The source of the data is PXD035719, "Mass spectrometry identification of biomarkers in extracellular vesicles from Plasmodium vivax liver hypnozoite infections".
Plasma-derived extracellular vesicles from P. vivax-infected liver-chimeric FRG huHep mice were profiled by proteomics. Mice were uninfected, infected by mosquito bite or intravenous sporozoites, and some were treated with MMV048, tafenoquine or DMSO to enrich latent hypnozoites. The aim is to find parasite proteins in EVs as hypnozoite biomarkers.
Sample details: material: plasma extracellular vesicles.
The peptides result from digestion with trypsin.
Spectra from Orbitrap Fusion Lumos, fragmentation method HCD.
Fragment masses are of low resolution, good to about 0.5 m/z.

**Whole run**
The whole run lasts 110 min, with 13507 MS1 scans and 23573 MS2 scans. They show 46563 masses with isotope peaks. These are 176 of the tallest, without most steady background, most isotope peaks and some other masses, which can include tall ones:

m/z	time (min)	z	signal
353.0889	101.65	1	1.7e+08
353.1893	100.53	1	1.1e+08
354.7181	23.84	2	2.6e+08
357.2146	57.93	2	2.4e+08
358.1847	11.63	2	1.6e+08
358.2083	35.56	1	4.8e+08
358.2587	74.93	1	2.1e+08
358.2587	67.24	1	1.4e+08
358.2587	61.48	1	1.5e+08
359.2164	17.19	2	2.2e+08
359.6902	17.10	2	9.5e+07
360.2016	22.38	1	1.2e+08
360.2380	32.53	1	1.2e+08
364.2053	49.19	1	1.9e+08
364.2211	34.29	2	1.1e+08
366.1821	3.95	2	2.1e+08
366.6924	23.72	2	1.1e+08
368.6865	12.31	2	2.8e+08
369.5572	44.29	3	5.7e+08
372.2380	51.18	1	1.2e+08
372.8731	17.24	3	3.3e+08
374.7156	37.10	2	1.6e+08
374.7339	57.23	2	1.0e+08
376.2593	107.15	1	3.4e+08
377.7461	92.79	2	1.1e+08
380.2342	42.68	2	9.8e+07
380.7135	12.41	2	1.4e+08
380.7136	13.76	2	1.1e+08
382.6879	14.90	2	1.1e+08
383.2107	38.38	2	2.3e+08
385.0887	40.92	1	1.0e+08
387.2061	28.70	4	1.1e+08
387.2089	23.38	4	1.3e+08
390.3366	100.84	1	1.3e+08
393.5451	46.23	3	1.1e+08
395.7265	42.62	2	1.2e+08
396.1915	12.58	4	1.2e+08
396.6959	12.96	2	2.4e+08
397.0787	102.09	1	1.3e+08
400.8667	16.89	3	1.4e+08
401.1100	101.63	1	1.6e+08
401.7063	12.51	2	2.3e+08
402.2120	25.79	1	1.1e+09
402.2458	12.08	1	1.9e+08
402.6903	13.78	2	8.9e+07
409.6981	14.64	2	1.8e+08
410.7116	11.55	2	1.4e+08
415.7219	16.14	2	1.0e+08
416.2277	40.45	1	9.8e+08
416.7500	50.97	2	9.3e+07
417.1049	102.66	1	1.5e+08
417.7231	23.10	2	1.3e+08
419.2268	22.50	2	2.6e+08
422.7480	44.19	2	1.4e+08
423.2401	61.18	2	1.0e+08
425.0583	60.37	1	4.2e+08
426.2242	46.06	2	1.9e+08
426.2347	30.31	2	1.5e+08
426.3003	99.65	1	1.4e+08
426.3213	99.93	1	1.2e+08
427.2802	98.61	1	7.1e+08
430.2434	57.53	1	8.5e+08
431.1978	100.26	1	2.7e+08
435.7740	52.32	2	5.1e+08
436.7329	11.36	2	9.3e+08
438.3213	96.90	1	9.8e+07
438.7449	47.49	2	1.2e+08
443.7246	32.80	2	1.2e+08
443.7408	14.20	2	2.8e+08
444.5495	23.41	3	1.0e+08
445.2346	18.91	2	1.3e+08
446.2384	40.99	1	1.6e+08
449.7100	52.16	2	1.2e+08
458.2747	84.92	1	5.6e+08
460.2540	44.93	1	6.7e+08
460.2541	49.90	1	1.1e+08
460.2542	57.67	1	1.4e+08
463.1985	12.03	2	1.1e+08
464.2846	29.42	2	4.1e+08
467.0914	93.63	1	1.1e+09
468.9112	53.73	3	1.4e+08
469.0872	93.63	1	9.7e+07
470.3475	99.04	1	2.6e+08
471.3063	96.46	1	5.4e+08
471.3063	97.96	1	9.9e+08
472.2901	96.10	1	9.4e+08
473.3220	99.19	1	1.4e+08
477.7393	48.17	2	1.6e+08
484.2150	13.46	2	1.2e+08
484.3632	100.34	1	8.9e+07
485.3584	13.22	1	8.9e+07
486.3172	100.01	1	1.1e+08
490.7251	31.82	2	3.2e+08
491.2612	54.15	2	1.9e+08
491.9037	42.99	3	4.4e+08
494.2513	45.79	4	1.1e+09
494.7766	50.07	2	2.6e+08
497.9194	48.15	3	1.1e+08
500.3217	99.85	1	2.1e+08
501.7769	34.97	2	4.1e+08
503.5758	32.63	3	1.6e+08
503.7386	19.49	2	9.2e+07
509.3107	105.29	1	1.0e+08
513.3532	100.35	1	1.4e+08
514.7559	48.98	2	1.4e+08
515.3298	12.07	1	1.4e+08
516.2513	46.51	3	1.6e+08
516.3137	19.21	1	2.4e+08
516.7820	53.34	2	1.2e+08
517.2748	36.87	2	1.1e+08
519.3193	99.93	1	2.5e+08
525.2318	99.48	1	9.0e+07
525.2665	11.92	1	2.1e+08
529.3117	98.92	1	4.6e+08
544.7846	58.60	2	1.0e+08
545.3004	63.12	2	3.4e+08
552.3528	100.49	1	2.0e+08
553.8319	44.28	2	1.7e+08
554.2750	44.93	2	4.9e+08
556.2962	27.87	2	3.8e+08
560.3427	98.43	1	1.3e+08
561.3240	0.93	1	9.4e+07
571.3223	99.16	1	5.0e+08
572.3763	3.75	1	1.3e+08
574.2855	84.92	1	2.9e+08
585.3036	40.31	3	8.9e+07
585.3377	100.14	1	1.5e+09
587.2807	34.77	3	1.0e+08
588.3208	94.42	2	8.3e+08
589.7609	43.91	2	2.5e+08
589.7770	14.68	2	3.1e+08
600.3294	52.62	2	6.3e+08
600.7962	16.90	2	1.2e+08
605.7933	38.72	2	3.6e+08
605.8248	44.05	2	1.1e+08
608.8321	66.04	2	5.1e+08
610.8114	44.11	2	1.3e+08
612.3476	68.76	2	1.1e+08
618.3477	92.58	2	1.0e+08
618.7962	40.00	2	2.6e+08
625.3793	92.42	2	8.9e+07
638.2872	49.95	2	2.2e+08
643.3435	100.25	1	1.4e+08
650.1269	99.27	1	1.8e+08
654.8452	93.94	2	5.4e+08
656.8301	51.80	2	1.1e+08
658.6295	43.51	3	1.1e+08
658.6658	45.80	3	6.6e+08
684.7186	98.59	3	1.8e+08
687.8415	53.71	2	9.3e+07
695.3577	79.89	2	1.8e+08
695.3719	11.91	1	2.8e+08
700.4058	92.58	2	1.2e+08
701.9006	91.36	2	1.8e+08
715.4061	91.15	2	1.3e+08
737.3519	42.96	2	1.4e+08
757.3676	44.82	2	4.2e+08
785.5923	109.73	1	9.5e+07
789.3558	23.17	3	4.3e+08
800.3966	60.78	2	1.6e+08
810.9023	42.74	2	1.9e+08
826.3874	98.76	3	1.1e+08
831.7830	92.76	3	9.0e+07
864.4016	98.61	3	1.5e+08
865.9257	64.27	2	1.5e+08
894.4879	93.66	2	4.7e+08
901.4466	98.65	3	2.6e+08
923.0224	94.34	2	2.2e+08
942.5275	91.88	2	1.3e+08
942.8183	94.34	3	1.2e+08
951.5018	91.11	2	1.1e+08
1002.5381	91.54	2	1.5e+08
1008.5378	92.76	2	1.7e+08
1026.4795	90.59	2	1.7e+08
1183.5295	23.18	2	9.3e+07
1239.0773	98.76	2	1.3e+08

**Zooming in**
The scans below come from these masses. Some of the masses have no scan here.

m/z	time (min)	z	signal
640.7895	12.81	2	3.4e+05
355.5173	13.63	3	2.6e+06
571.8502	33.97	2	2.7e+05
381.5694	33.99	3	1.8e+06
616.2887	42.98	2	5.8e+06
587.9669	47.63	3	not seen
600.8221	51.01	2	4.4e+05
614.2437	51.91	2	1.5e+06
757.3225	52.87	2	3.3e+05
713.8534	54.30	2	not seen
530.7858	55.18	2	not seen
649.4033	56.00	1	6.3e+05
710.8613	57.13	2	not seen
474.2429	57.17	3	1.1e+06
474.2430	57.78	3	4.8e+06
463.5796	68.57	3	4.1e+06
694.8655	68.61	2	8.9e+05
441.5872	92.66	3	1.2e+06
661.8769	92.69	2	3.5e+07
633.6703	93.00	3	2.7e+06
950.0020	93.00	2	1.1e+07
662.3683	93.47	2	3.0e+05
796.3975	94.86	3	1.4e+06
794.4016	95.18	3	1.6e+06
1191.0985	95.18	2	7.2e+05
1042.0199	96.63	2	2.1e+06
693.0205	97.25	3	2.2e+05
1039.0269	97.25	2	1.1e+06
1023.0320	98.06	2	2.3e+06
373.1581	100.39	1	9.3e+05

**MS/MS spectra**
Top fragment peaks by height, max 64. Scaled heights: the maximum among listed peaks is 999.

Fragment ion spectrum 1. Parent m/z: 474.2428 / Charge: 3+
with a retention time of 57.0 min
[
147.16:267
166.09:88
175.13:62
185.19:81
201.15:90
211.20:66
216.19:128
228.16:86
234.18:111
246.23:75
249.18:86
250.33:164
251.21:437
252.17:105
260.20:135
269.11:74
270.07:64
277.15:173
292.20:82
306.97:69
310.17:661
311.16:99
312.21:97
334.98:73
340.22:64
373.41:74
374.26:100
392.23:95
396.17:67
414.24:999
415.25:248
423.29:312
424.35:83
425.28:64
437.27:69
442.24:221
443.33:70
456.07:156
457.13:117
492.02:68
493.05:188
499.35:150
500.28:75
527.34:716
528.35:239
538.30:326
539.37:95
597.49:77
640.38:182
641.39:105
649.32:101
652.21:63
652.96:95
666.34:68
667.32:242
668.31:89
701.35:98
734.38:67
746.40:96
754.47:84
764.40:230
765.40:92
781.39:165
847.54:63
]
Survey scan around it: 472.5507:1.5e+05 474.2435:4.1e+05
ID: IHYLLNEDIM(+31.99)K
Est. probability: 90%
Close rivals: -
Annotation:
[
147.16:267 y1
166.09:88 none
175.13:62 none
185.19:81 none
201.15:90 none
211.20:66 none
216.19:128 none
228.16:86 none
234.18:111 none
246.23:75 none
249.18:86 none
250.33:164 none
251.21:437 b2
252.17:105 none
260.20:135 none
269.11:74 none
270.07:64 none
277.15:173 none
292.20:82 y2-H2O
306.97:69 none
310.17:661 y2
311.16:99 none
312.21:97 none
334.98:73 none
340.22:64 none
373.41:74 none
374.26:100 none
392.23:95 none
396.17:67 b3-H2O
414.24:999 b3
415.25:248 b3 isotope
423.29:312 y3
424.35:83 y3 isotope
425.28:64 none
437.27:69 none
442.24:221 b7^2
443.33:70 none
456.07:156 none
457.13:117 none
492.02:68 none
493.05:188 none
499.35:150 a4
500.28:75 none
527.34:716 b4
528.35:239 b4 isotope
538.30:326 y4
539.37:95 y4 isotope
597.49:77 none
640.38:182 b5
641.39:105 none
649.32:101 none
652.21:63 none
652.96:95 none
666.34:68 none
667.32:242 y5
668.31:89 y5 isotope
701.35:98 none
734.38:67 none
746.40:96 none
754.47:84 b6
764.40:230 y6-NH3
765.40:92 y6-NH3 isotope
781.39:165 y6
847.54:63 none
]

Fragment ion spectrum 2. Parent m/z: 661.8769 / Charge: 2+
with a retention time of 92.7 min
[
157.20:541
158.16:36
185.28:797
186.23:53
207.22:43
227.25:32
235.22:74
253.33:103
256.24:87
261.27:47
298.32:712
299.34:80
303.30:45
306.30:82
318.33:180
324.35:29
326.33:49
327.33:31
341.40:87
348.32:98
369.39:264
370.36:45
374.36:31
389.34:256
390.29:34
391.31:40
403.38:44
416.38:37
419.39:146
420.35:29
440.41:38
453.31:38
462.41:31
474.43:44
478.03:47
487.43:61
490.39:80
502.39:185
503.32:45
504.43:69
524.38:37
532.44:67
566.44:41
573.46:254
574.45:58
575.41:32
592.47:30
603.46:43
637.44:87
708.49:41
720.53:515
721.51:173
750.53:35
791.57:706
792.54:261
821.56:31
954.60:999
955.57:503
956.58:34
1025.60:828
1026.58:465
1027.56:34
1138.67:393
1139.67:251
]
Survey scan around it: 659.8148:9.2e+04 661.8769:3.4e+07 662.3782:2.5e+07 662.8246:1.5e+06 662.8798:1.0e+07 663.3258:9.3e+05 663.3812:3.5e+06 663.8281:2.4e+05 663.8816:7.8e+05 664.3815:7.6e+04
ID: ALLAYAFALAGNK
Est. probability: 99%
Close rivals: -
Annotation:
[
157.20:541 a2
158.16:36 none
185.28:797 b2
186.23:53 none
207.22:43 none
227.25:32 none
235.22:74 none
253.33:103 none
256.24:87 none
261.27:47 y2
298.32:712 b3
299.34:80 none
303.30:45 none
306.30:82 none
318.33:180 y3
324.35:29 none
326.33:49 none
327.33:31 none
341.40:87 a4
348.32:98 none
369.39:264 b4
370.36:45 b4 isotope
374.36:31 none
389.34:256 y4
390.29:34 y4 isotope
391.31:40 none
403.38:44 none
416.38:37 none
419.39:146 none
420.35:29 none
440.41:38 none
453.31:38 none
462.41:31 none
474.43:44 none
478.03:47 y9^2
487.43:61 none
490.39:80 none
502.39:185 y5
503.32:45 y5 isotope
504.43:69 a5
524.38:37 none
532.44:67 b5
566.44:41 none
573.46:254 y6
574.45:58 y6 isotope
575.41:32 none
592.47:30 none
603.46:43 b6
637.44:87 none
708.49:41 none
720.53:515 y7
721.51:173 y7 isotope
750.53:35 b7
791.57:706 y8
792.54:261 y8 isotope
821.56:31 b8
954.60:999 y9
955.57:503 y9 isotope
956.58:34 none
1025.60:828 y10
1026.58:465 y10 isotope
1027.56:34 none
1138.67:393 y11
1139.67:251 y11 isotope
]

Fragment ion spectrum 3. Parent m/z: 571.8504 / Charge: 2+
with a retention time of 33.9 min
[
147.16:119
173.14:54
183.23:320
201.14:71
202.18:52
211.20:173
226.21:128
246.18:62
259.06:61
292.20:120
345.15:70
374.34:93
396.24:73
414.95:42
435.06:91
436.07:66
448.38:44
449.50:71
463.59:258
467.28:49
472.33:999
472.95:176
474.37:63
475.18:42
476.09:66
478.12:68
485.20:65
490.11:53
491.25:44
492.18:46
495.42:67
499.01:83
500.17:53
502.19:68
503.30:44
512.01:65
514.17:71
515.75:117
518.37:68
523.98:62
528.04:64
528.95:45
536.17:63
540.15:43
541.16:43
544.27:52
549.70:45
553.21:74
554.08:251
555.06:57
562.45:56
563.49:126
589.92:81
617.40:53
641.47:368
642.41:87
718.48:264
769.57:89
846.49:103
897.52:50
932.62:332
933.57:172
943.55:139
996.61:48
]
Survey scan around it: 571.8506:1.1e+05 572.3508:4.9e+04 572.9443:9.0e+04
ID: PIYKPGQIVK
Est. probability: 99%
Close rivals: -
Annotation:
[
147.16:119 y1
173.14:54 none
183.23:320 a2
201.14:71 none
202.18:52 none
211.20:173 b2
226.21:128 none
246.18:62 y2
259.06:61 none
292.20:120 none
345.15:70 none
374.34:93 b3
396.24:73 none
414.95:42 none
435.06:91 none
436.07:66 none
448.38:44 none
449.50:71 none
463.59:258 none
467.28:49 none
472.33:999 none
472.95:176 none
474.37:63 a4
475.18:42 none
476.09:66 none
478.12:68 none
485.20:65 none
490.11:53 none
491.25:44 none
492.18:46 none
495.42:67 none
499.01:83 b9^2
500.17:53 none
502.19:68 none
503.30:44 none
512.01:65 none
514.17:71 none
515.75:117 none
518.37:68 none
523.98:62 none
528.04:64 none
528.95:45 none
536.17:63 none
540.15:43 none
541.16:43 none
544.27:52 none
549.70:45 none
553.21:74 none
554.08:251 none
555.06:57 none
562.45:56 none
563.49:126 none
589.92:81 none
617.40:53 none
641.47:368 y6
642.41:87 y6 isotope
718.48:264 none
769.57:89 y7
846.49:103 none
897.52:50 b8
932.62:332 y8
933.57:172 y8 isotope
943.55:139 none
996.61:48 b9
]

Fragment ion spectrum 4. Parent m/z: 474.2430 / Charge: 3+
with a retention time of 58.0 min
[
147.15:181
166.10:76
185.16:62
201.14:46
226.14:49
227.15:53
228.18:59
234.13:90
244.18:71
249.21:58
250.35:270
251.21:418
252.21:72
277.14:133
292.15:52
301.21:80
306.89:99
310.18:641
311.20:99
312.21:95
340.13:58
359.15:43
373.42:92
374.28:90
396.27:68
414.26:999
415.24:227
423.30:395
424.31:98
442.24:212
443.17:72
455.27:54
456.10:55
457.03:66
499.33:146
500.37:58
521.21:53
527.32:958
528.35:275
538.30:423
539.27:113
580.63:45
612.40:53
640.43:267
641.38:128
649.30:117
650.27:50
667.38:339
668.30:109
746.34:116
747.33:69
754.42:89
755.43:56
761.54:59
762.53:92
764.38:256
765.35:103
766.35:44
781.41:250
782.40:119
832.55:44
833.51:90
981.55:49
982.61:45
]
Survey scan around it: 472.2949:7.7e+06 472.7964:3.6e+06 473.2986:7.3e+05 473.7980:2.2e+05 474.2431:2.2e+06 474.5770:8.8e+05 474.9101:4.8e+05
Same precursor as scan 1. The peaks in common include scan 1's b6, b7^2, y1, y2, y3, y4, y5 and y6.
ID: IHYLLNEDIM(+31.99)K
Est. probability: 90%
Close rivals: -
Annotation:
[
147.15:181 y1
166.10:76 none
185.16:62 none
201.14:46 none
226.14:49 none
227.15:53 none
228.18:59 none
234.13:90 none
244.18:71 none
249.21:58 none
250.35:270 none
251.21:418 b2
252.21:72 none
277.14:133 none
292.15:52 y2-H2O
301.21:80 none
306.89:99 none
310.18:641 y2
311.20:99 none
312.21:95 none
340.13:58 none
359.15:43 none
373.42:92 none
374.28:90 none
396.27:68 b3-H2O
414.26:999 b3
415.24:227 b3 isotope
423.30:395 y3
424.31:98 y3 isotope
442.24:212 b7^2
443.17:72 none
455.27:54 none
456.10:55 none
457.03:66 none
499.33:146 a4
500.37:58 none
521.21:53 none
527.32:958 b4
528.35:275 b4 isotope
538.30:423 y4
539.27:113 y4 isotope
580.63:45 none
612.40:53 none
640.43:267 b5
641.38:128 b5 isotope
649.30:117 y5-H2O
650.27:50 none
667.38:339 y5
668.30:109 y5 isotope
746.34:116 none
747.33:69 none
754.42:89 b6
755.43:56 b6 isotope
761.54:59 none
762.53:92 none
764.38:256 y6-NH3
765.35:103 y6-NH3 isotope
766.35:44 none
781.41:250 y6
782.40:119 y6 isotope
832.55:44 none
833.51:90 none
981.55:49 b8-NH3
982.61:45 none
]

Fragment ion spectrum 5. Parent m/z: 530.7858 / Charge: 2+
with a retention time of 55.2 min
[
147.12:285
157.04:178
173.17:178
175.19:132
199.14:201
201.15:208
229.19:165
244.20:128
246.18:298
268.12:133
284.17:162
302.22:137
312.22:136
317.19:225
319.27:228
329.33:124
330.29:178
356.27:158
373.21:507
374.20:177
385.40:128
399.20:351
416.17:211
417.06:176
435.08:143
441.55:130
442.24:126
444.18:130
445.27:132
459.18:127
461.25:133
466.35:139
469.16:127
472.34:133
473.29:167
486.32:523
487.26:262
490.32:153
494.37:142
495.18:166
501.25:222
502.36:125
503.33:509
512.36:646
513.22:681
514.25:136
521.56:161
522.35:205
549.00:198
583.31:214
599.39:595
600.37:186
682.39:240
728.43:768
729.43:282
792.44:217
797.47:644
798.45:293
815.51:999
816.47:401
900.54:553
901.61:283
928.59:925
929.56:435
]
ID: RSELLESLN
Est. probability: 99%
Close rivals: -
Annotation:
[
147.12:285 none
157.04:178 none
173.17:178 none
175.19:132 none
199.14:201 none
201.15:208 none
229.19:165 y2-NH3
244.20:128 b2
246.18:298 y2
268.12:133 none
284.17:162 none
302.22:137 none
312.22:136 none
317.19:225 none
319.27:228 none
329.33:124 none
330.29:178 none
356.27:158 b3-NH3
373.21:507 b3
374.20:177 b3 isotope
385.40:128 none
399.20:351 none
416.17:211 none
417.06:176 none
435.08:143 none
441.55:130 none
442.24:126 none
444.18:130 none
445.27:132 y4-NH3
459.18:127 none
461.25:133 none
466.35:139 none
469.16:127 none
472.34:133 none
473.29:167 none
486.32:523 b4
487.26:262 none
490.32:153 none
494.37:142 none
495.18:166 none
501.25:222 none
502.36:125 none
503.33:509 none
512.36:646 none
513.22:681 none
514.25:136 none
521.56:161 none
522.35:205 none
549.00:198 none
583.31:214 none
599.39:595 b5
600.37:186 b5 isotope
682.39:240 none
728.43:768 b6
729.43:282 b6 isotope
792.44:217 none
797.47:644 b7-H2O
798.45:293 none
815.51:999 b7
816.47:401 b7 isotope
900.54:553 none
901.61:283 none
928.59:925 b8
929.56:435 b8 isotope
]

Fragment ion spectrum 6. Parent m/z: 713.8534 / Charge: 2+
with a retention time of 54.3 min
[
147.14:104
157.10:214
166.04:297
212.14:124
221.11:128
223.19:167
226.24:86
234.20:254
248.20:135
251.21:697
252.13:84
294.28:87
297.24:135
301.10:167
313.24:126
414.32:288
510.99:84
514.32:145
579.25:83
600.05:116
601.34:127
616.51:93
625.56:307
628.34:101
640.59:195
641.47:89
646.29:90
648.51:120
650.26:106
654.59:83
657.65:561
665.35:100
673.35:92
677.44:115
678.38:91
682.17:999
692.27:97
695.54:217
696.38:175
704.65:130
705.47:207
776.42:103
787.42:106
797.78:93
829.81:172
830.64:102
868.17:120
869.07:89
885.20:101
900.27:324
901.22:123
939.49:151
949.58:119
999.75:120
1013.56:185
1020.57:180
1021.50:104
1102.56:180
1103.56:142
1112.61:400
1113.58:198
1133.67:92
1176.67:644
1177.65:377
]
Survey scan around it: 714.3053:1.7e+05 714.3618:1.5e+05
Relative to scan 4, the neutral mass is about 5.99 Da heavier. The peaks in common include scan 4's b2, b3, b5 and y1. Moved by the same mass: that scan's y5 to 673.35, y6 to 787.42.
ID: IHYLLNEDIM(+15.99)K and a sodium ion in place of a proton (+21.982 Da), position not fixed by the fragments
Est. probability: 90%
Close rivals: -
Annotation:
[
147.14:104 y1
157.10:214 none
166.04:297 none
212.14:124 none
221.11:128 none
223.19:167 a2
226.24:86 none
234.20:254 none
248.20:135 none
251.21:697 b2
252.13:84 none
294.28:87 y2
297.24:135 none
301.10:167 none
313.24:126 none
414.32:288 b3
510.99:84 none
514.32:145 none
579.25:83 none
600.05:116 none
601.34:127 none
616.51:93 none
625.56:307 none
628.34:101 none
640.59:195 b5
641.47:89 b5 isotope
646.29:90 none
648.51:120 none
650.26:106 none
654.59:83 none
657.65:561 y10^2
665.35:100 none
673.35:92 y5
677.44:115 none
678.38:91 none
682.17:999 none
692.27:97 none
695.54:217 none
696.38:175 none
704.65:130 none
705.47:207 none
776.42:103 none
787.42:106 y6
797.78:93 none
829.81:172 none
830.64:102 none
868.17:120 none
869.07:89 none
885.20:101 none
900.27:324 none
901.22:123 none
939.49:151 none
949.58:119 none
999.75:120 none
1013.56:185 y8
1020.57:180 b8
1021.50:104 b8 isotope
1102.56:180 none
1103.56:142 none
1112.61:400 none
1113.58:198 none
1133.67:92 b9
1176.67:644 y9
1177.65:377 y9 isotope
]

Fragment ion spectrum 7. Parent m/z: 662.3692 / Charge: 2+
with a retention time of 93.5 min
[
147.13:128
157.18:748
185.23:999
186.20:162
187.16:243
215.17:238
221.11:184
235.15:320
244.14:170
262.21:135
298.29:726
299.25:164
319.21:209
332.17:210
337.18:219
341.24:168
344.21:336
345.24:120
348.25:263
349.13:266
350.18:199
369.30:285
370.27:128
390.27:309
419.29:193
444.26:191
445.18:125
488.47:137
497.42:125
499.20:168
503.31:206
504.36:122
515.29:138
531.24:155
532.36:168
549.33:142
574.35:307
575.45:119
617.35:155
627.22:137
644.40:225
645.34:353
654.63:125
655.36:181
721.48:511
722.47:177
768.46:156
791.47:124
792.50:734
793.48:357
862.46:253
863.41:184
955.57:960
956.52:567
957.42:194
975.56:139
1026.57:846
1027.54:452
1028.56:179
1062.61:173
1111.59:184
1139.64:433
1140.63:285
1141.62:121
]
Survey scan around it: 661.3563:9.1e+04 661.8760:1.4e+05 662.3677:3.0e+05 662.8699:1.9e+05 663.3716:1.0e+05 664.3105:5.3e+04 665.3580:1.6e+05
Relative to scan 2, the neutral mass is about 0.98 Da heavier. Recurring here: scan 2's b2, b3, b4 and b5.
ID: ALLAYAFALAGN(+0.98)K
Est. probability: 99%
Close rivals: -
Annotation:
[
147.13:128 y1
157.18:748 a2
185.23:999 b2
186.20:162 none
187.16:243 none
215.17:238 none
221.11:184 none
235.15:320 none
244.14:170 y2-H2O
262.21:135 y2
298.29:726 b3
299.25:164 none
319.21:209 y3
332.17:210 none
337.18:219 none
341.24:168 a4
344.21:336 none
345.24:120 none
348.25:263 none
349.13:266 none
350.18:199 none
369.30:285 b4
370.27:128 none
390.27:309 y4
419.29:193 none
444.26:191 none
445.18:125 none
488.47:137 none
497.42:125 none
499.20:168 none
503.31:206 y5
504.36:122 none
515.29:138 none
531.24:155 none
532.36:168 b5
549.33:142 none
574.35:307 y6
575.45:119 y6 isotope
617.35:155 none
627.22:137 none
644.40:225 none
645.34:353 none
654.63:125 none
655.36:181 none
721.48:511 y7
722.47:177 y7 isotope
768.46:156 none
791.47:124 none
792.50:734 y8
793.48:357 y8 isotope
862.46:253 none
863.41:184 none
955.57:960 y9
956.52:567 y9 isotope
957.42:194 none
975.56:139 none
1026.57:846 y10
1027.54:452 y10 isotope
1028.56:179 none
1062.61:173 b11
1111.59:184 none
1139.64:433 y11
1140.63:285 y11 isotope
1141.62:121 none
]

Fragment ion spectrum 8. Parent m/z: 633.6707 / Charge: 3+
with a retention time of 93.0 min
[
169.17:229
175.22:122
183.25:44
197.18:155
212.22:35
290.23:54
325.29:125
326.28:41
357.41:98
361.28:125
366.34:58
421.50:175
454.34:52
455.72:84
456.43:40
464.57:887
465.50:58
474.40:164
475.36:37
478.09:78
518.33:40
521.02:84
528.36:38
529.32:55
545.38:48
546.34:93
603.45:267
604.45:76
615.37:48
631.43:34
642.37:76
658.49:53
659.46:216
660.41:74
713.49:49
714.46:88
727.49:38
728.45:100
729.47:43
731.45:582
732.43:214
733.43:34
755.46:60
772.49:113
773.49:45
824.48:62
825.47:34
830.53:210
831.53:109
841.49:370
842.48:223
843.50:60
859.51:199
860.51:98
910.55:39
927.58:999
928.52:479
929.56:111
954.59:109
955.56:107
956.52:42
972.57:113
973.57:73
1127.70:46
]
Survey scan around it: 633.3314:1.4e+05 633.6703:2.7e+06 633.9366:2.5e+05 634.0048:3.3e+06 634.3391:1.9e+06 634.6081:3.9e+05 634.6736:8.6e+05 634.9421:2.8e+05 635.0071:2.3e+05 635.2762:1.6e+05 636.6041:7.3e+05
ID: NPNGYLLSLPVQELADR
Est. probability: 99%
Close rivals: -
Annotation:
[
169.17:229 none
175.22:122 y1
183.25:44 none
197.18:155 none
212.22:35 b2
290.23:54 y2
325.29:125 none
326.28:41 b3
357.41:98 none
361.28:125 y3
366.34:58 none
421.50:175 b8-H2O^2
454.34:52 none
455.72:84 none
456.43:40 y4-H2O
464.57:887 y8^2
465.50:58 none
474.40:164 y4
475.36:37 y4 isotope
478.09:78 none
518.33:40 a5
521.02:84 y9^2
528.36:38 b5-H2O
529.32:55 b5-NH3
545.38:48 none
546.34:93 b5
603.45:267 y5
604.45:76 y5 isotope
615.37:48 none
631.43:34 a6
642.37:76 b6-NH3
658.49:53 none
659.46:216 b6
660.41:74 b6 isotope
713.49:49 none
714.46:88 y6-NH3
727.49:38 none
728.45:100 none
729.47:43 none
731.45:582 y6
732.43:214 y6 isotope
733.43:34 none
755.46:60 b7-NH3
772.49:113 b7
773.49:45 b7 isotope
824.48:62 none
825.47:34 none
830.53:210 y7
831.53:109 y7 isotope
841.49:370 b8-H2O
842.48:223 b8-H2O isotope
843.50:60 none
859.51:199 b8
860.51:98 b8 isotope
910.55:39 y8-NH3
927.58:999 y8
928.52:479 y8 isotope
929.56:111 none
954.59:109 b9-H2O
955.56:107 none
956.52:42 none
972.57:113 b9
973.57:73 b9 isotope
1127.70:46 y10
]

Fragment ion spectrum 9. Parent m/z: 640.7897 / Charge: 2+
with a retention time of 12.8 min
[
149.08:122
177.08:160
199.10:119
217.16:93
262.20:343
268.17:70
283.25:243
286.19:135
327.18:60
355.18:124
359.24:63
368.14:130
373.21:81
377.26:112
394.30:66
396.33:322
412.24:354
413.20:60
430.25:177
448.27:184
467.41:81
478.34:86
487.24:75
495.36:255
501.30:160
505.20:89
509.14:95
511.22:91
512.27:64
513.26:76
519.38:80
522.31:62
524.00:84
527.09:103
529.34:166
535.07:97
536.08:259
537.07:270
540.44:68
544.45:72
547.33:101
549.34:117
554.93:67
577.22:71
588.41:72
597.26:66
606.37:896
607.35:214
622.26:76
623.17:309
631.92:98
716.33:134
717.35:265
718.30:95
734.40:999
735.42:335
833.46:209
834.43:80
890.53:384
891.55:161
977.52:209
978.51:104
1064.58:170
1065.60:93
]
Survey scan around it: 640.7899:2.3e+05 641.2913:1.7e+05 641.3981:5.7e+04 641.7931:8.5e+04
ID: ESSSGVQGTADSR
Est. probability: 99%
Close rivals: -
Annotation:
[
149.08:122 none
177.08:160 none
199.10:119 b2-H2O
217.16:93 b2
262.20:343 y2
268.17:70 none
283.25:243 none
286.19:135 b3-H2O
327.18:60 none
355.18:124 none
359.24:63 y3-H2O
368.14:130 none
373.21:81 b4-H2O
377.26:112 y3
394.30:66 none
396.33:322 none
412.24:354 none
413.20:60 none
430.25:177 b5-H2O or y4-H2O
448.27:184 b5 or y4
467.41:81 none
478.34:86 none
487.24:75 none
495.36:255 none
501.30:160 none
505.20:89 none
509.14:95 none
511.22:91 none
512.27:64 none
513.26:76 none
519.38:80 none
522.31:62 none
524.00:84 none
527.09:103 none
529.34:166 b6-H2O
535.07:97 none
536.08:259 none
537.07:270 none
540.44:68 none
544.45:72 none
547.33:101 b6
549.34:117 y5
554.93:67 none
577.22:71 none
588.41:72 y6-H2O
597.26:66 none
606.37:896 y6
607.35:214 y6 isotope
622.26:76 none
623.17:309 none
631.92:98 parent-H2O^2
716.33:134 none
717.35:265 y7-NH3
718.30:95 y7-NH3 isotope
734.40:999 y7
735.42:335 y7 isotope
833.46:209 y8 or b9
834.43:80 none
890.53:384 y9
891.55:161 y9 isotope
977.52:209 y10
978.51:104 y10 isotope
1064.58:170 y11
1065.60:93 y11 isotope
]

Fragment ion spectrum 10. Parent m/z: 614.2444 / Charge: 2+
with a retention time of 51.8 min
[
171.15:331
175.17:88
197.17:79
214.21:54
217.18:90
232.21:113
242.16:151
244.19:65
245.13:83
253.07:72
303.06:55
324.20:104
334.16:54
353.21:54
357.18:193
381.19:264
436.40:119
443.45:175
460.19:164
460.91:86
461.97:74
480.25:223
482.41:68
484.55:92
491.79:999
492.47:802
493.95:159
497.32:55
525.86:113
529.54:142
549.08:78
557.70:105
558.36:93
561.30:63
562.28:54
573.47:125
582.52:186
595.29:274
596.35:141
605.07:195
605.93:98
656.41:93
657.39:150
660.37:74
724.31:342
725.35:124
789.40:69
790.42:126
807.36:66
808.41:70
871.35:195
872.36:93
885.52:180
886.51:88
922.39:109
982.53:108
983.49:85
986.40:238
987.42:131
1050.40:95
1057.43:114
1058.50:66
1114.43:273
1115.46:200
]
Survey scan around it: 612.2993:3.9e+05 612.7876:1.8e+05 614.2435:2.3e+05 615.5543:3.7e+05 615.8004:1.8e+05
ID: LGADM[+15.9949]EDVC[+45.9877]GR
Est. probability: 90%
Close rivals: -
Annotation:
[
171.15:331 b2
175.17:88 y1
197.17:79 none
214.21:54 none
217.18:90 none
232.21:113 y2
242.16:151 b3
244.19:65 none
245.13:83 none
253.07:72 none
303.06:55 none
324.20:104 none
334.16:54 none
353.21:54 none
357.18:193 b4
381.19:264 y3
436.40:119 y7^2
443.45:175 none
460.19:164 none
460.91:86 none
461.97:74 none
480.25:223 y4
482.41:68 none
484.55:92 none
491.79:999 none
492.47:802 none
493.95:159 y8^2
497.32:55 none
525.86:113 none
529.54:142 none
549.08:78 none
557.70:105 y10^2
558.36:93 none
561.30:63 none
562.28:54 none
573.47:125 none
582.52:186 none
595.29:274 y5
596.35:141 y5 isotope
605.07:195 none
605.93:98 none
656.41:93 none
657.39:150 none
660.37:74 none
724.31:342 y6
725.35:124 y6 isotope
789.40:69 none
790.42:126 none
807.36:66 none
808.41:70 none
871.35:195 y7
872.36:93 y7 isotope
885.52:180 none
886.51:88 none
922.39:109 none
982.53:108 none
983.49:85 none
986.40:238 y8
987.42:131 y8 isotope
1050.40:95 none
1057.43:114 y9
1058.50:66 y9 isotope
1114.43:273 y10
1115.46:200 y10 isotope
]

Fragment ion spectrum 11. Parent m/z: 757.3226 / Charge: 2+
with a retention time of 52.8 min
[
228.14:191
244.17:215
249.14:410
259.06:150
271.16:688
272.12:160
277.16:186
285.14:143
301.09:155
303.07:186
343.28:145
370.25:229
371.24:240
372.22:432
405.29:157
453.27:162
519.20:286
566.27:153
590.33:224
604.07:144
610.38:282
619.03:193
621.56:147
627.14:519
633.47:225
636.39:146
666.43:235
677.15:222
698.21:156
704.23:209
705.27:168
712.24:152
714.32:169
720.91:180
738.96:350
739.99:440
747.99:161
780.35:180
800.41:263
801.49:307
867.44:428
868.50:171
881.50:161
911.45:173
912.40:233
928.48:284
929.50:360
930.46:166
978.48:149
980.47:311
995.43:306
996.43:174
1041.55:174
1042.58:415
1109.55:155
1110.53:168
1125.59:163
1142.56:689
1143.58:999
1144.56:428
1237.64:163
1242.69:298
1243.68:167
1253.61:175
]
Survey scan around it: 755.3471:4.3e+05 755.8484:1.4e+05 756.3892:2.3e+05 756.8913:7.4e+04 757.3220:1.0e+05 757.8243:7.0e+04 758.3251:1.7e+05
ID: SGVQM(+15.99)NTNFFHES
Est. probability: 99%
Close rivals: -
Annotation:
[
228.14:191 none
244.17:215 b3
249.14:410 none
259.06:150 none
271.16:688 none
272.12:160 none
277.16:186 none
285.14:143 none
301.09:155 none
303.07:186 none
343.28:145 none
370.25:229 none
371.24:240 none
372.22:432 y3 or b4
405.29:157 none
453.27:162 none
519.20:286 y4 or b5
566.27:153 none
590.33:224 none
604.07:144 none
610.38:282 none
619.03:193 none
621.56:147 none
627.14:519 none
633.47:225 b6
636.39:146 none
666.43:235 y5
677.15:222 none
698.21:156 none
704.23:209 none
705.27:168 none
712.24:152 none
714.32:169 none
720.91:180 none
738.96:350 none
739.99:440 none
747.99:161 none
780.35:180 y6
800.41:263 none
801.49:307 none
867.44:428 none
868.50:171 none
881.50:161 y7
911.45:173 none
912.40:233 none
928.48:284 none
929.50:360 none
930.46:166 none
978.48:149 b9-NH3 or y8-NH3
980.47:311 none
995.43:306 y8
996.43:174 y8 isotope
1041.55:174 none
1042.58:415 none
1109.55:155 none
1110.53:168 none
1125.59:163 b10-NH3 or y9-NH3
1142.56:689 y9 or b10
1143.58:999 none
1144.56:428 none
1237.64:163 none
1242.69:298 none
1243.68:167 none
1253.61:175 y10-NH3
]

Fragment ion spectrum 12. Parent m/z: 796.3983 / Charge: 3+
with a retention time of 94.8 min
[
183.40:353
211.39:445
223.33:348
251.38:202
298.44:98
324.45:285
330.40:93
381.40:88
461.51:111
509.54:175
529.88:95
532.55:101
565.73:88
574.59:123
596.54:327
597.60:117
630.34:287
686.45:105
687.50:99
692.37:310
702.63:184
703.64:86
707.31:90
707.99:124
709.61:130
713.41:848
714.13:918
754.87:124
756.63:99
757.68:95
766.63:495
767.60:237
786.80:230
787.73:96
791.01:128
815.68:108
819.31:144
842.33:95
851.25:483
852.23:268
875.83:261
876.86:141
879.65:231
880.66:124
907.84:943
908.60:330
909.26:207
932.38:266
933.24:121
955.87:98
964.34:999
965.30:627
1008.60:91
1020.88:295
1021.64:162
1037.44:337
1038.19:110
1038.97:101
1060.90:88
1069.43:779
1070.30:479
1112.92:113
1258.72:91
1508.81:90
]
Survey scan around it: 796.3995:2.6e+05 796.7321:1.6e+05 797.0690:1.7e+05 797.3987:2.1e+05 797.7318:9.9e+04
ID: YSPLLLENELNAELGLSGASM(+15.99)K, carrying a sodium ion in place of a proton (+21.982 Da) at an undetermined site
Est. probability: 90%
Close rivals: -
Annotation:
[
183.40:353 none
211.39:445 none
223.33:348 a2
251.38:202 b2
298.44:98 none
324.45:285 none
330.40:93 b3-H2O
381.40:88 y3
461.51:111 b4
509.54:175 y5
529.88:95 none
532.55:101 none
565.73:88 none
574.59:123 b5
596.54:327 y6
597.60:117 none
630.34:287 none
686.45:105 none
687.50:99 none
692.37:310 none
702.63:184 none
703.64:86 none
707.31:90 none
707.99:124 none
709.61:130 y7
713.41:848 none
714.13:918 none
754.87:124 none
756.63:99 none
757.68:95 none
766.63:495 y8
767.60:237 y8 isotope
786.80:230 y15^2
787.73:96 none
791.01:128 none
815.68:108 none
819.31:144 none
842.33:95 none
851.25:483 y16^2
852.23:268 none
875.83:261 none
876.86:141 none
879.65:231 y9
880.66:124 y9 isotope
907.84:943 y17^2
908.60:330 none
909.26:207 none
932.38:266 none
933.24:121 none
955.87:98 none
964.34:999 y18^2
965.30:627 none
1008.60:91 y10
1020.88:295 y19^2
1021.64:162 none
1037.44:337 none
1038.19:110 none
1038.97:101 none
1060.90:88 none
1069.43:779 y20^2
1070.30:479 none
1112.92:113 y21^2
1258.72:91 none
1508.81:90 b13
]

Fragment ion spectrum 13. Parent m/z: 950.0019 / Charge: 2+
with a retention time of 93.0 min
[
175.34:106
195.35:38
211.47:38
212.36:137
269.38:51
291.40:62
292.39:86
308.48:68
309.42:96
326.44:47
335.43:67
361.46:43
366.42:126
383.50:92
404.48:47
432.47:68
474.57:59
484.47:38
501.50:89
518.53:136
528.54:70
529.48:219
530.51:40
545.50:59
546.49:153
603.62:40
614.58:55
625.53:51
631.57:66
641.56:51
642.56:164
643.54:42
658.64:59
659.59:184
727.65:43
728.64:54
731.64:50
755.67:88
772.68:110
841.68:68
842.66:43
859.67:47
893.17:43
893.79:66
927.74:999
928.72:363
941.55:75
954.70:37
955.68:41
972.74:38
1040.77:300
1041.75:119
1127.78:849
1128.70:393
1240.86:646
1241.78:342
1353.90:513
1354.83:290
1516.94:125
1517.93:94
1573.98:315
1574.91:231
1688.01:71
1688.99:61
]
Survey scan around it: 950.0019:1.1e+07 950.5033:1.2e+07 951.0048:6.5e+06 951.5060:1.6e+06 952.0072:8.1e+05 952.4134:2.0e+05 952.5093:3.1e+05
Same neutral mass as scan 8, at another charge and at about the same time. Recurring here: that scan's b9, y1, y3, y4, y5, y6, y8 and y10.
ID: NPNGYLLSLPVQELADR
Est. probability: 99%
Close rivals: -
Annotation:
[
175.34:106 y1
195.35:38 b2-NH3
211.47:38 none
212.36:137 b2
269.38:51 none
291.40:62 none
292.39:86 none
308.48:68 b3-H2O
309.42:96 b3-NH3
326.44:47 b3
335.43:67 none
361.46:43 y3
366.42:126 b4-NH3
383.50:92 b4
404.48:47 none
432.47:68 none
474.57:59 y4
484.47:38 none
501.50:89 none
518.53:136 a5
528.54:70 b5-H2O
529.48:219 b5-NH3
530.51:40 b5-NH3 isotope
545.50:59 none
546.49:153 b5
603.62:40 y5
614.58:55 none
625.53:51 none
631.57:66 a6
641.56:51 b6-H2O
642.56:164 b6-NH3
643.54:42 b6-NH3 isotope
658.64:59 none
659.59:184 b6
727.65:43 none
728.64:54 none
731.64:50 y6
755.67:88 b7-NH3
772.68:110 b7
841.68:68 b8-H2O
842.66:43 none
859.67:47 b8
893.17:43 y16^2
893.79:66 none
927.74:999 y8
928.72:363 y8 isotope
941.55:75 none
954.70:37 b9-H2O
955.68:41 b9-NH3
972.74:38 b9
1040.77:300 y9
1041.75:119 y9 isotope
1127.78:849 y10
1128.70:393 y10 isotope
1240.86:646 y11
1241.78:342 y11 isotope
1353.90:513 y12
1354.83:290 y12 isotope
1516.94:125 y13
1517.93:94 y13 isotope
1573.98:315 y14
1574.91:231 y14 isotope
1688.01:71 y15
1688.99:61 y15 isotope
]

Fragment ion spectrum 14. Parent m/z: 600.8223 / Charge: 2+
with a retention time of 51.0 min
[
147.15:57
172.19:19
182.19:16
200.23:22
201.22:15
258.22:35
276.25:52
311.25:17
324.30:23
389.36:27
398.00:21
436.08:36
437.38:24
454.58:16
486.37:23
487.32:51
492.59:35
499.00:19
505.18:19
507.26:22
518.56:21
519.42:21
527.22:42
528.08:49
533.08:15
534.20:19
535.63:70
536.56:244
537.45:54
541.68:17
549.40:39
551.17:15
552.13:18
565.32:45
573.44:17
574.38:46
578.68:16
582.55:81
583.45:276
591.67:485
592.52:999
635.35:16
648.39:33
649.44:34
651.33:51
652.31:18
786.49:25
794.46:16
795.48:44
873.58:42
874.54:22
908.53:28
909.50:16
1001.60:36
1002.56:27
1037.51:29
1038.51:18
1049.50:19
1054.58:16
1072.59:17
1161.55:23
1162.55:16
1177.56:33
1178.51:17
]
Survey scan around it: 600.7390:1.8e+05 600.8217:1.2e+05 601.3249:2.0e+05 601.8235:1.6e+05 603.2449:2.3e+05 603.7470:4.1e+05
ID: QAQSHIFIEK
Est. probability: 99%
Close rivals: -
Annotation:
[
147.15:57 y1
172.19:19 none
182.19:16 none
200.23:22 b2
201.22:15 none
258.22:35 y2-H2O
276.25:52 y2
311.25:17 none
324.30:23 none
389.36:27 y3
398.00:21 none
436.08:36 none
437.38:24 y7^2
454.58:16 none
486.37:23 none
487.32:51 none
492.59:35 none
499.00:19 none
505.18:19 none
507.26:22 none
518.56:21 none
519.42:21 none
527.22:42 none
528.08:49 none
533.08:15 none
534.20:19 none
535.63:70 none
536.56:244 y4
537.45:54 y4 isotope
541.68:17 none
549.40:39 none
551.17:15 none
552.13:18 none
565.32:45 none
573.44:17 none
574.38:46 none
578.68:16 none
582.55:81 none
583.45:276 none
591.67:485 parent-H2O^2
592.52:999 none
635.35:16 none
648.39:33 b6-NH3
649.44:34 y5
651.33:51 none
652.31:18 none
786.49:25 y6
794.46:16 b7-H2O
795.48:44 b7-NH3
873.58:42 y7
874.54:22 y7 isotope
908.53:28 b8-NH3
909.50:16 b8-NH3 isotope
1001.60:36 y8
1002.56:27 y8 isotope
1037.51:29 b9-NH3
1038.51:18 b9-NH3 isotope
1049.50:19 none
1054.58:16 none
1072.59:17 none
1161.55:23 none
1162.55:16 none
1177.56:33 none
1178.51:17 none
]

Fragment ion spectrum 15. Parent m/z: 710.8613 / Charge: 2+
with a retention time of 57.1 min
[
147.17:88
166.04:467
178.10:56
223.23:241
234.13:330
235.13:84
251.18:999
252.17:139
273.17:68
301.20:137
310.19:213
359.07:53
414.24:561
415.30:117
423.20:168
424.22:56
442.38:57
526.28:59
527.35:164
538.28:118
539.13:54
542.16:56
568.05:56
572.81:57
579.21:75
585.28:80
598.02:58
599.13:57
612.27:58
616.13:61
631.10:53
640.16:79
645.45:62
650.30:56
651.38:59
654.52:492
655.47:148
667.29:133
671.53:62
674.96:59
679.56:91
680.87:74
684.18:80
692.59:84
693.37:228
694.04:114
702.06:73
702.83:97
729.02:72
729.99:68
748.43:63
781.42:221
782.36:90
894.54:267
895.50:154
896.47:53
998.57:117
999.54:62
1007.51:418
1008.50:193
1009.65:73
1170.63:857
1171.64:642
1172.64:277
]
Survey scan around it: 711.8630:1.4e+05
Same neutral mass as scan 4, at another charge. The peaks in common include that scan's b3, b4, y1, y2, y3, y4, y5 and y6.
ID: IHYLLNEDIM(+31.99)K
Est. probability: 90%
Close rivals: -
Annotation:
[
147.17:88 y1
166.04:467 none
178.10:56 none
223.23:241 a2
234.13:330 none
235.13:84 none
251.18:999 b2
252.17:139 none
273.17:68 none
301.20:137 none
310.19:213 y2
359.07:53 none
414.24:561 b3
415.30:117 b3 isotope
423.20:168 y3
424.22:56 y3 isotope
442.38:57 none
526.28:59 none
527.35:164 b4
538.28:118 y4
539.13:54 y4 isotope
542.16:56 none
568.05:56 none
572.81:57 none
579.21:75 none
585.28:80 none
598.02:58 none
599.13:57 none
612.27:58 none
616.13:61 none
631.10:53 none
640.16:79 none
645.45:62 none
650.30:56 y5-NH3
651.38:59 none
654.52:492 y10^2
655.47:148 none
667.29:133 y5
671.53:62 none
674.96:59 none
679.56:91 none
680.87:74 none
684.18:80 none
692.59:84 none
693.37:228 none
694.04:114 none
702.06:73 parent-H2O^2
702.83:97 none
729.02:72 none
729.99:68 none
748.43:63 none
781.42:221 y6
782.36:90 y6 isotope
894.54:267 y7
895.50:154 y7 isotope
896.47:53 none
998.57:117 b8
999.54:62 b8 isotope
1007.51:418 y8
1008.50:193 y8 isotope
1009.65:73 none
1170.63:857 y9
1171.64:642 y9 isotope
1172.64:277 none
]

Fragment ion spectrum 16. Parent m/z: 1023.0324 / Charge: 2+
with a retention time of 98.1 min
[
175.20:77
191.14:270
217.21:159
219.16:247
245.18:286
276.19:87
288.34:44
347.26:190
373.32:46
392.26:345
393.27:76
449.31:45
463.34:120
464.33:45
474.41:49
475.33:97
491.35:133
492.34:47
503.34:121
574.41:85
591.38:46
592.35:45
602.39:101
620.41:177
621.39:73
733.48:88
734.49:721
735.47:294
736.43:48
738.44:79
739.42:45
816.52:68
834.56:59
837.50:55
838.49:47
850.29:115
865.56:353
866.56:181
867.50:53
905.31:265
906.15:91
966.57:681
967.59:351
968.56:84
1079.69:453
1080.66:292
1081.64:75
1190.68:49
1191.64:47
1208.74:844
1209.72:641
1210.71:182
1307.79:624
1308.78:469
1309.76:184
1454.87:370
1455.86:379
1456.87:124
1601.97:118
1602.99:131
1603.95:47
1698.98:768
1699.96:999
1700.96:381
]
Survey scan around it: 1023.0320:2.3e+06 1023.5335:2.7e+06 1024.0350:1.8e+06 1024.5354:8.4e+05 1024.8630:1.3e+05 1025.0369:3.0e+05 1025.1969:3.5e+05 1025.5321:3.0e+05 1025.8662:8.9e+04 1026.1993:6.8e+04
ID: AFQPFFVELTMPYSVIR
Est. probability: 99%
Close rivals: -
Annotation:
[
175.20:77 y1
191.14:270 a2
217.21:159 none
219.16:247 b2
245.18:286 none
276.19:87 none
288.34:44 y2
347.26:190 b3
373.32:46 none
392.26:345 none
393.27:76 none
449.31:45 none
463.34:120 none
464.33:45 none
474.41:49 y4
475.33:97 none
491.35:133 none
492.34:47 none
503.34:121 none
574.41:85 b5-NH3
591.38:46 b5
592.35:45 none
602.39:101 none
620.41:177 y5-NH3
621.39:73 y5-NH3 isotope
733.48:88 none
734.49:721 y6
735.47:294 y6 isotope
736.43:48 none
738.44:79 b6
739.42:45 b6 isotope
816.52:68 none
834.56:59 none
837.50:55 b7
838.49:47 none
850.29:115 y14^2
865.56:353 y7
866.56:181 y7 isotope
867.50:53 none
905.31:265 none
906.15:91 none
966.57:681 y8
967.59:351 y8 isotope
968.56:84 none
1079.69:453 y9
1080.66:292 y9 isotope
1081.64:75 none
1190.68:49 y10-H2O
1191.64:47 none
1208.74:844 y10
1209.72:641 y10 isotope
1210.71:182 none
1307.79:624 y11
1308.78:469 y11 isotope
1309.76:184 none
1454.87:370 y12
1455.86:379 y12 isotope
1456.87:124 none
1601.97:118 y13
1602.99:131 y13 isotope
1603.95:47 none
1698.98:768 y14
1699.96:999 y14 isotope
1700.96:381 none
]

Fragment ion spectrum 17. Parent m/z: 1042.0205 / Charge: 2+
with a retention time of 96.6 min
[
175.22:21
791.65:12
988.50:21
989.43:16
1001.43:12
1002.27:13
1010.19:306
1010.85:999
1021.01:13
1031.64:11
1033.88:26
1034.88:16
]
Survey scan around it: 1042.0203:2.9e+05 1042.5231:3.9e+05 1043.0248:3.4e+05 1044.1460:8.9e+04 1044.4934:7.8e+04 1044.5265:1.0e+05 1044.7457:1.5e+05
ID: AFQPFFVELTM(+15.99)PYSVIR and a sodium ion in place of a proton (+21.982 Da), position not fixed by the fragments
Est. probability: 35%
Close rivals: -
Annotation:
[
175.22:21 y1
791.65:12 none
988.50:21 b8
989.43:16 b8 isotope
1001.43:12 none
1002.27:13 none
1010.19:306 none
1010.85:999 none
1021.01:13 none
1031.64:11 none
1033.88:26 parent-NH3^2
1034.88:16 none
]

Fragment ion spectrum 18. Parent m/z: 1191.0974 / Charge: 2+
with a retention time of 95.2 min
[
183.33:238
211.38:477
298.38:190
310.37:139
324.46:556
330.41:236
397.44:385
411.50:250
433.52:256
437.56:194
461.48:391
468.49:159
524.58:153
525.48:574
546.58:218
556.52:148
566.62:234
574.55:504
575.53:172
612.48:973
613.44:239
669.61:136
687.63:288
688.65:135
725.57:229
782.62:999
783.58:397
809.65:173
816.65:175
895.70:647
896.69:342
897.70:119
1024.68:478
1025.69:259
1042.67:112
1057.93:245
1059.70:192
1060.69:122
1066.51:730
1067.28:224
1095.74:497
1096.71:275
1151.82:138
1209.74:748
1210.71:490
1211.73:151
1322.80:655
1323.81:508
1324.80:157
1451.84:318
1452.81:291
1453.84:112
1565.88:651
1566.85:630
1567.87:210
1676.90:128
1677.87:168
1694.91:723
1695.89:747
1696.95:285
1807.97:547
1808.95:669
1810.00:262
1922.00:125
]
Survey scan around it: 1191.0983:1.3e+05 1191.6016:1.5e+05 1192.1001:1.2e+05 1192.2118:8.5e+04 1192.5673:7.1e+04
Relative to scan 12, the neutral mass is about 5.99 Da lighter. The peaks in common include scan 12's b4 and b5. Moved by the same mass, divided by the ion's charge: scan 12's y20^2 to 1066.51.
ID: YSPLLLENELNAELGLSGASM(+31.99)K
Est. probability: 90%
Close rivals: -
Annotation:
[
183.33:238 none
211.38:477 none
298.38:190 none
310.37:139 y2
324.46:556 none
330.41:236 b3-H2O
397.44:385 y3
411.50:250 none
433.52:256 a4
437.56:194 none
461.48:391 b4
468.49:159 y4
524.58:153 none
525.48:574 y5
546.58:218 a5
556.52:148 b5-H2O
566.62:234 none
574.55:504 b5
575.53:172 b5 isotope
612.48:973 y6
613.44:239 y6 isotope
669.61:136 b6-H2O
687.63:288 b6
688.65:135 b6 isotope
725.57:229 y7
782.62:999 y8
783.58:397 y8 isotope
809.65:173 none
816.65:175 b7
895.70:647 y9
896.69:342 y9 isotope
897.70:119 none
1024.68:478 y10
1025.69:259 y10 isotope
1042.67:112 b9-NH3
1057.93:245 none
1059.70:192 b9
1060.69:122 b9 isotope
1066.51:730 y20^2
1067.28:224 none
1095.74:497 y11
1096.71:275 y11 isotope
1151.82:138 none
1209.74:748 y12
1210.71:490 y12 isotope
1211.73:151 none
1322.80:655 y13
1323.81:508 y13 isotope
1324.80:157 none
1451.84:318 y14
1452.81:291 y14 isotope
1453.84:112 none
1565.88:651 y15
1566.85:630 y15 isotope
1567.87:210 none
1676.90:128 y16-H2O
1677.87:168 y16-NH3
1694.91:723 y16
1695.89:747 y16 isotope
1696.95:285 none
1807.97:547 y17
1808.95:669 y17 isotope
1810.00:262 none
1922.00:125 none
]

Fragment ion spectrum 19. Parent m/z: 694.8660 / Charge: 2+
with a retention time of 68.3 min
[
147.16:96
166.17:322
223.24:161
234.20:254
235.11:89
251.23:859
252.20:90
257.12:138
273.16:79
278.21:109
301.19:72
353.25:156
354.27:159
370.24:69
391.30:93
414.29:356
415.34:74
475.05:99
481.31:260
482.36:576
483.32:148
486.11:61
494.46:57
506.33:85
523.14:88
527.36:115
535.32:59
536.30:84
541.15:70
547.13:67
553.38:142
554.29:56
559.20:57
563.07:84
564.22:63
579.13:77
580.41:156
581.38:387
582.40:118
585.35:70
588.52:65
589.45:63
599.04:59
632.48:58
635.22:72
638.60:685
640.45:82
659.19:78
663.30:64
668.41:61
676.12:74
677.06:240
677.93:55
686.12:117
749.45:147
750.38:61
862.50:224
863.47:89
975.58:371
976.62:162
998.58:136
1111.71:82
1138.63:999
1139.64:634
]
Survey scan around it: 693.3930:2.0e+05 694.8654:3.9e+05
Relative to scan 1, the neutral mass is about 31.99 Da lighter. Shared peaks include that scan's b2, b3, b4, b5 and y1. Moved by the same mass: that scan's y2 to 278.21, y3 to 391.30, y4 to 506.33, y6 to 749.45.
ID: IHYLLNEDIMK
Est. probability: 99%
Close rivals: -
Annotation:
[
147.16:96 y1
166.17:322 none
223.24:161 a2
234.20:254 b2-NH3
235.11:89 none
251.23:859 b2
252.20:90 none
257.12:138 none
273.16:79 none
278.21:109 y2
301.19:72 none
353.25:156 none
354.27:159 none
370.24:69 none
391.30:93 y3
414.29:356 b3
415.34:74 b3 isotope
475.05:99 none
481.31:260 none
482.36:576 none
483.32:148 none
486.11:61 none
494.46:57 none
506.33:85 y4
523.14:88 none
527.36:115 b4
535.32:59 none
536.30:84 none
541.15:70 none
547.13:67 none
553.38:142 none
554.29:56 none
559.20:57 none
563.07:84 none
564.22:63 none
579.13:77 none
580.41:156 none
581.38:387 none
582.40:118 none
585.35:70 none
588.52:65 none
589.45:63 none
599.04:59 none
632.48:58 none
635.22:72 none
638.60:685 y10^2
640.45:82 b5
659.19:78 none
663.30:64 none
668.41:61 none
676.12:74 none
677.06:240 none
677.93:55 none
686.12:117 parent-H2O^2
749.45:147 y6
750.38:61 y6 isotope
862.50:224 y7
863.47:89 y7 isotope
975.58:371 y8
976.62:162 y8 isotope
998.58:136 b8
1111.71:82 b9
1138.63:999 y9
1139.64:634 y9 isotope
]

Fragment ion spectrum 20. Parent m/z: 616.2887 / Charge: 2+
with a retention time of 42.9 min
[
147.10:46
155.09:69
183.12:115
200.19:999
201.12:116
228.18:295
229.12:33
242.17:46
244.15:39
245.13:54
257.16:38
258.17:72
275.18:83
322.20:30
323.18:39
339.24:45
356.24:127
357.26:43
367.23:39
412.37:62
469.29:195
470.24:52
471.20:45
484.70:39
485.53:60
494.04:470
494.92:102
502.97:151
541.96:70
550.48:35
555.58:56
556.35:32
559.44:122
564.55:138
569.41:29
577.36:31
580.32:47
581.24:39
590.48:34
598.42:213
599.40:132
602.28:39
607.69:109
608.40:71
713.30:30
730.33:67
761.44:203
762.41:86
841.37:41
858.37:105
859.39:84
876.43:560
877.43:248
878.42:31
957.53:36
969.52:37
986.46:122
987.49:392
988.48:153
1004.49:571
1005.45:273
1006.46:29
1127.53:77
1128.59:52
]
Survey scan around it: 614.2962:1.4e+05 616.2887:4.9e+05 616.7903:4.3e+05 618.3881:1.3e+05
ID: NLQDYEGHQK
Est. probability: 99%
Close rivals: -
Annotation:
[
147.10:46 y1
155.09:69 none
183.12:115 none
200.19:999 a2
201.12:116 none
228.18:295 b2
229.12:33 none
242.17:46 none
244.15:39 none
245.13:54 none
257.16:38 y2-H2O
258.17:72 y2-NH3
275.18:83 y2
322.20:30 none
323.18:39 none
339.24:45 b3-NH3
356.24:127 b3
357.26:43 b3 isotope
367.23:39 none
412.37:62 y3
469.29:195 y4
470.24:52 y4 isotope
471.20:45 none
484.70:39 none
485.53:60 none
494.04:470 y8-H2O^2
494.92:102 none
502.97:151 y8^2
541.96:70 none
550.48:35 none
555.58:56 none
556.35:32 none
559.44:122 y9^2
564.55:138 none
569.41:29 none
577.36:31 none
580.32:47 y5-H2O
581.24:39 none
590.48:34 none
598.42:213 y5
599.40:132 none
602.28:39 none
607.69:109 none
608.40:71 none
713.30:30 none
730.33:67 none
761.44:203 y6
762.41:86 y6 isotope
841.37:41 none
858.37:105 y7-H2O
859.39:84 none
876.43:560 y7
877.43:248 y7 isotope
878.42:31 none
957.53:36 b8
969.52:37 none
986.46:122 y8-H2O
987.49:392 y8-NH3
988.48:153 y8-NH3 isotope
1004.49:571 y8
1005.45:273 y8 isotope
1006.46:29 none
1127.53:77 none
1128.59:52 none
]

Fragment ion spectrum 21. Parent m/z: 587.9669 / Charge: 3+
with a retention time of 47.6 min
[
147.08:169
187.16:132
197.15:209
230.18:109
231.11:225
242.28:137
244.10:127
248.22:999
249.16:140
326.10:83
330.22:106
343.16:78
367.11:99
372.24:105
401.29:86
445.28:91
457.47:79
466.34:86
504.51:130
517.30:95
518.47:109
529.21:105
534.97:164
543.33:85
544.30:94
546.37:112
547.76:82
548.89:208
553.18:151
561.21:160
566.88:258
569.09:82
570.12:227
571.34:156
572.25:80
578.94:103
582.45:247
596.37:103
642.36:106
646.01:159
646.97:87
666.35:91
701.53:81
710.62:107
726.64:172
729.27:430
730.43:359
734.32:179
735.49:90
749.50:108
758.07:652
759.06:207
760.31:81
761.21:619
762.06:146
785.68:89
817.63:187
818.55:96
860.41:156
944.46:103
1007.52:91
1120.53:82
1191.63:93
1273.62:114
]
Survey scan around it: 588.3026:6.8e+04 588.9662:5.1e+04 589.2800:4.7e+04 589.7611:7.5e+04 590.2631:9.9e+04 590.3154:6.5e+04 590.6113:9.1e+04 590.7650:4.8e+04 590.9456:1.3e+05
ID: KITEVALM[+15.9949]GHLSCDTK
Est. probability: 90%
Close rivals: -
Annotation:
[
147.08:169 y1
187.16:132 none
197.15:209 none
230.18:109 y2-H2O
231.11:225 y2-NH3
242.28:137 b2
244.10:127 none
248.22:999 y2
249.16:140 none
326.10:83 none
330.22:106 none
343.16:78 b3
367.11:99 none
372.24:105 none
401.29:86 none
445.28:91 none
457.47:79 none
466.34:86 y4
504.51:130 y9^2
517.30:95 none
518.47:109 none
529.21:105 none
534.97:164 none
543.33:85 a5
544.30:94 none
546.37:112 none
547.76:82 none
548.89:208 b10^2
553.18:151 y5
561.21:160 none
566.88:258 none
569.09:82 none
570.12:227 none
571.34:156 none
572.25:80 none
578.94:103 none
582.45:247 none
596.37:103 y11^2 or b11-H2O^2
642.36:106 b6
646.01:159 y12^2
646.97:87 none
666.35:91 y6
701.53:81 none
710.62:107 y13^2
726.64:172 none
729.27:430 none
730.43:359 none
734.32:179 none
735.49:90 none
749.50:108 none
758.07:652 b14^2
759.06:207 none
760.31:81 none
761.21:619 y14^2
762.06:146 none
785.68:89 none
817.63:187 y15^2
818.55:96 none
860.41:156 y8
944.46:103 none
1007.52:91 y9
1120.53:82 y10
1191.63:93 y11 or b11-H2O
1273.62:114 y12-NH3
]

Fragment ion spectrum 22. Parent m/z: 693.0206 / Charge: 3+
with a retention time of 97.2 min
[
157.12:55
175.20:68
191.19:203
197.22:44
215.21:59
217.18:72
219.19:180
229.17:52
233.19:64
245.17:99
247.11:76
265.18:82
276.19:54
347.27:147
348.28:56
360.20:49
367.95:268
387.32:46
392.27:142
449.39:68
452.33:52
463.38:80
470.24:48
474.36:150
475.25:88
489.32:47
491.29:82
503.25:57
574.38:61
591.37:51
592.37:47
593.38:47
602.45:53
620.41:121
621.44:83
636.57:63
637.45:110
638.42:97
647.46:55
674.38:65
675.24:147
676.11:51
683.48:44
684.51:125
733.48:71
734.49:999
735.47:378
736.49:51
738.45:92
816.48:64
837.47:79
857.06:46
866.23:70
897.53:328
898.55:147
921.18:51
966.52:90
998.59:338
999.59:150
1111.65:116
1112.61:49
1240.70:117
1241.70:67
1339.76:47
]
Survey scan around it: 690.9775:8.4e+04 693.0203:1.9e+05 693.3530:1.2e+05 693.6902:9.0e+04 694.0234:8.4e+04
Compared with scan 16, the neutral mass is about 31.99 Da heavier. Recurring here: that scan's b2, b3, b5, b6, b7, y1, y4 and y6. Moved by the same mass: scan 16's y7 to 897.53, y8 to 998.59, y9 to 1111.65, y10 to 1240.70, y11 to 1339.76.
ID: AFQPFFVELTM(+31.99)PYSVIR
Est. probability: 90%
Close rivals: -
Annotation:
[
157.12:55 y1-H2O
175.20:68 y1
191.19:203 a2
197.22:44 none
215.21:59 none
217.18:72 none
219.19:180 b2
229.17:52 none
233.19:64 none
245.17:99 none
247.11:76 none
265.18:82 none
276.19:54 none
347.27:147 b3
348.28:56 none
360.20:49 none
367.95:268 y6^2
387.32:46 y3
392.27:142 none
449.39:68 y7^2
452.33:52 none
463.38:80 none
470.24:48 none
474.36:150 y4
475.25:88 none
489.32:47 none
491.29:82 none
503.25:57 none
574.38:61 b5-NH3
591.37:51 b5
592.37:47 none
593.38:47 none
602.45:53 none
620.41:121 y5-NH3
621.44:83 none
636.57:63 none
637.45:110 y5
638.42:97 none
647.46:55 none
674.38:65 none
675.24:147 none
676.11:51 none
683.48:44 none
684.51:125 none
733.48:71 none
734.49:999 y6
735.47:378 y6 isotope
736.49:51 none
738.45:92 b6
816.48:64 none
837.47:79 b7
857.06:46 y14-H2O^2
866.23:70 y14^2
897.53:328 y7
898.55:147 y7 isotope
921.18:51 y15-H2O^2
966.52:90 b8
998.59:338 y8
999.59:150 y8 isotope
1111.65:116 y9
1112.61:49 y9 isotope
1240.70:117 y10
1241.70:67 y10 isotope
1339.76:47 y11
]

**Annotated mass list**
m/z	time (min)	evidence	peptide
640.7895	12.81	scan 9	ESSSGVQGTADSR
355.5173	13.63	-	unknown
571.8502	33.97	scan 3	PIYKPGQIVK
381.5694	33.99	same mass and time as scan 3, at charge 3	PIYKPGQIVK
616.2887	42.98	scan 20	NLQDYEGHQK
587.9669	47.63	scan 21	KITEVALM[+15.9949]GHLSCDTK
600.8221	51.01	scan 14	QAQSHIFIEK
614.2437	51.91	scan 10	LGADM[+15.9949]EDVC[+45.9877]GR
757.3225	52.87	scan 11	SGVQM(+15.99)NTNFFHES
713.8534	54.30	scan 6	IHYLLNEDIM(+15.99)K + a sodium ion in place of a proton (+21.982 Da) (site open)
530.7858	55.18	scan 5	RSELLESLN
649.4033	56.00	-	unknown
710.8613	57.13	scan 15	IHYLLNEDIM(+31.99)K
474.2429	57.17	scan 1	IHYLLNEDIM(+31.99)K
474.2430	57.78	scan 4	IHYLLNEDIM(+31.99)K
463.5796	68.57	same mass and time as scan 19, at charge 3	IHYLLNEDIMK
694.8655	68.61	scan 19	IHYLLNEDIMK
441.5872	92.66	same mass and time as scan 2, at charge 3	ALLAYAFALAGNK
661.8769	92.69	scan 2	ALLAYAFALAGNK
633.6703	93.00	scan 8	NPNGYLLSLPVQELADR
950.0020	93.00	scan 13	NPNGYLLSLPVQELADR
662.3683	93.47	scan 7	ALLAYAFALAGN(+0.98)K
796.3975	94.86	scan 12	YSPLLLENELNAELGLSGASM(+15.99)K with a sodium ion in place of a proton (+21.982 Da) (unlocalised)
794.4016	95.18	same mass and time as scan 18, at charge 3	YSPLLLENELNAELGLSGASM(+31.99)K
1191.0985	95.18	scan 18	YSPLLLENELNAELGLSGASM(+31.99)K
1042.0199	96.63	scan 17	AFQPFFVELTM(+15.99)PYSVIR with a sodium ion in place of a proton (+21.982 Da); the site is not settled (only a guess)
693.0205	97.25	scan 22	AFQPFFVELTM(+31.99)PYSVIR
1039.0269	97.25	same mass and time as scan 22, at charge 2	AFQPFFVELTM(+31.99)PYSVIR
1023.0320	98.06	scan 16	AFQPFFVELTMPYSVIR
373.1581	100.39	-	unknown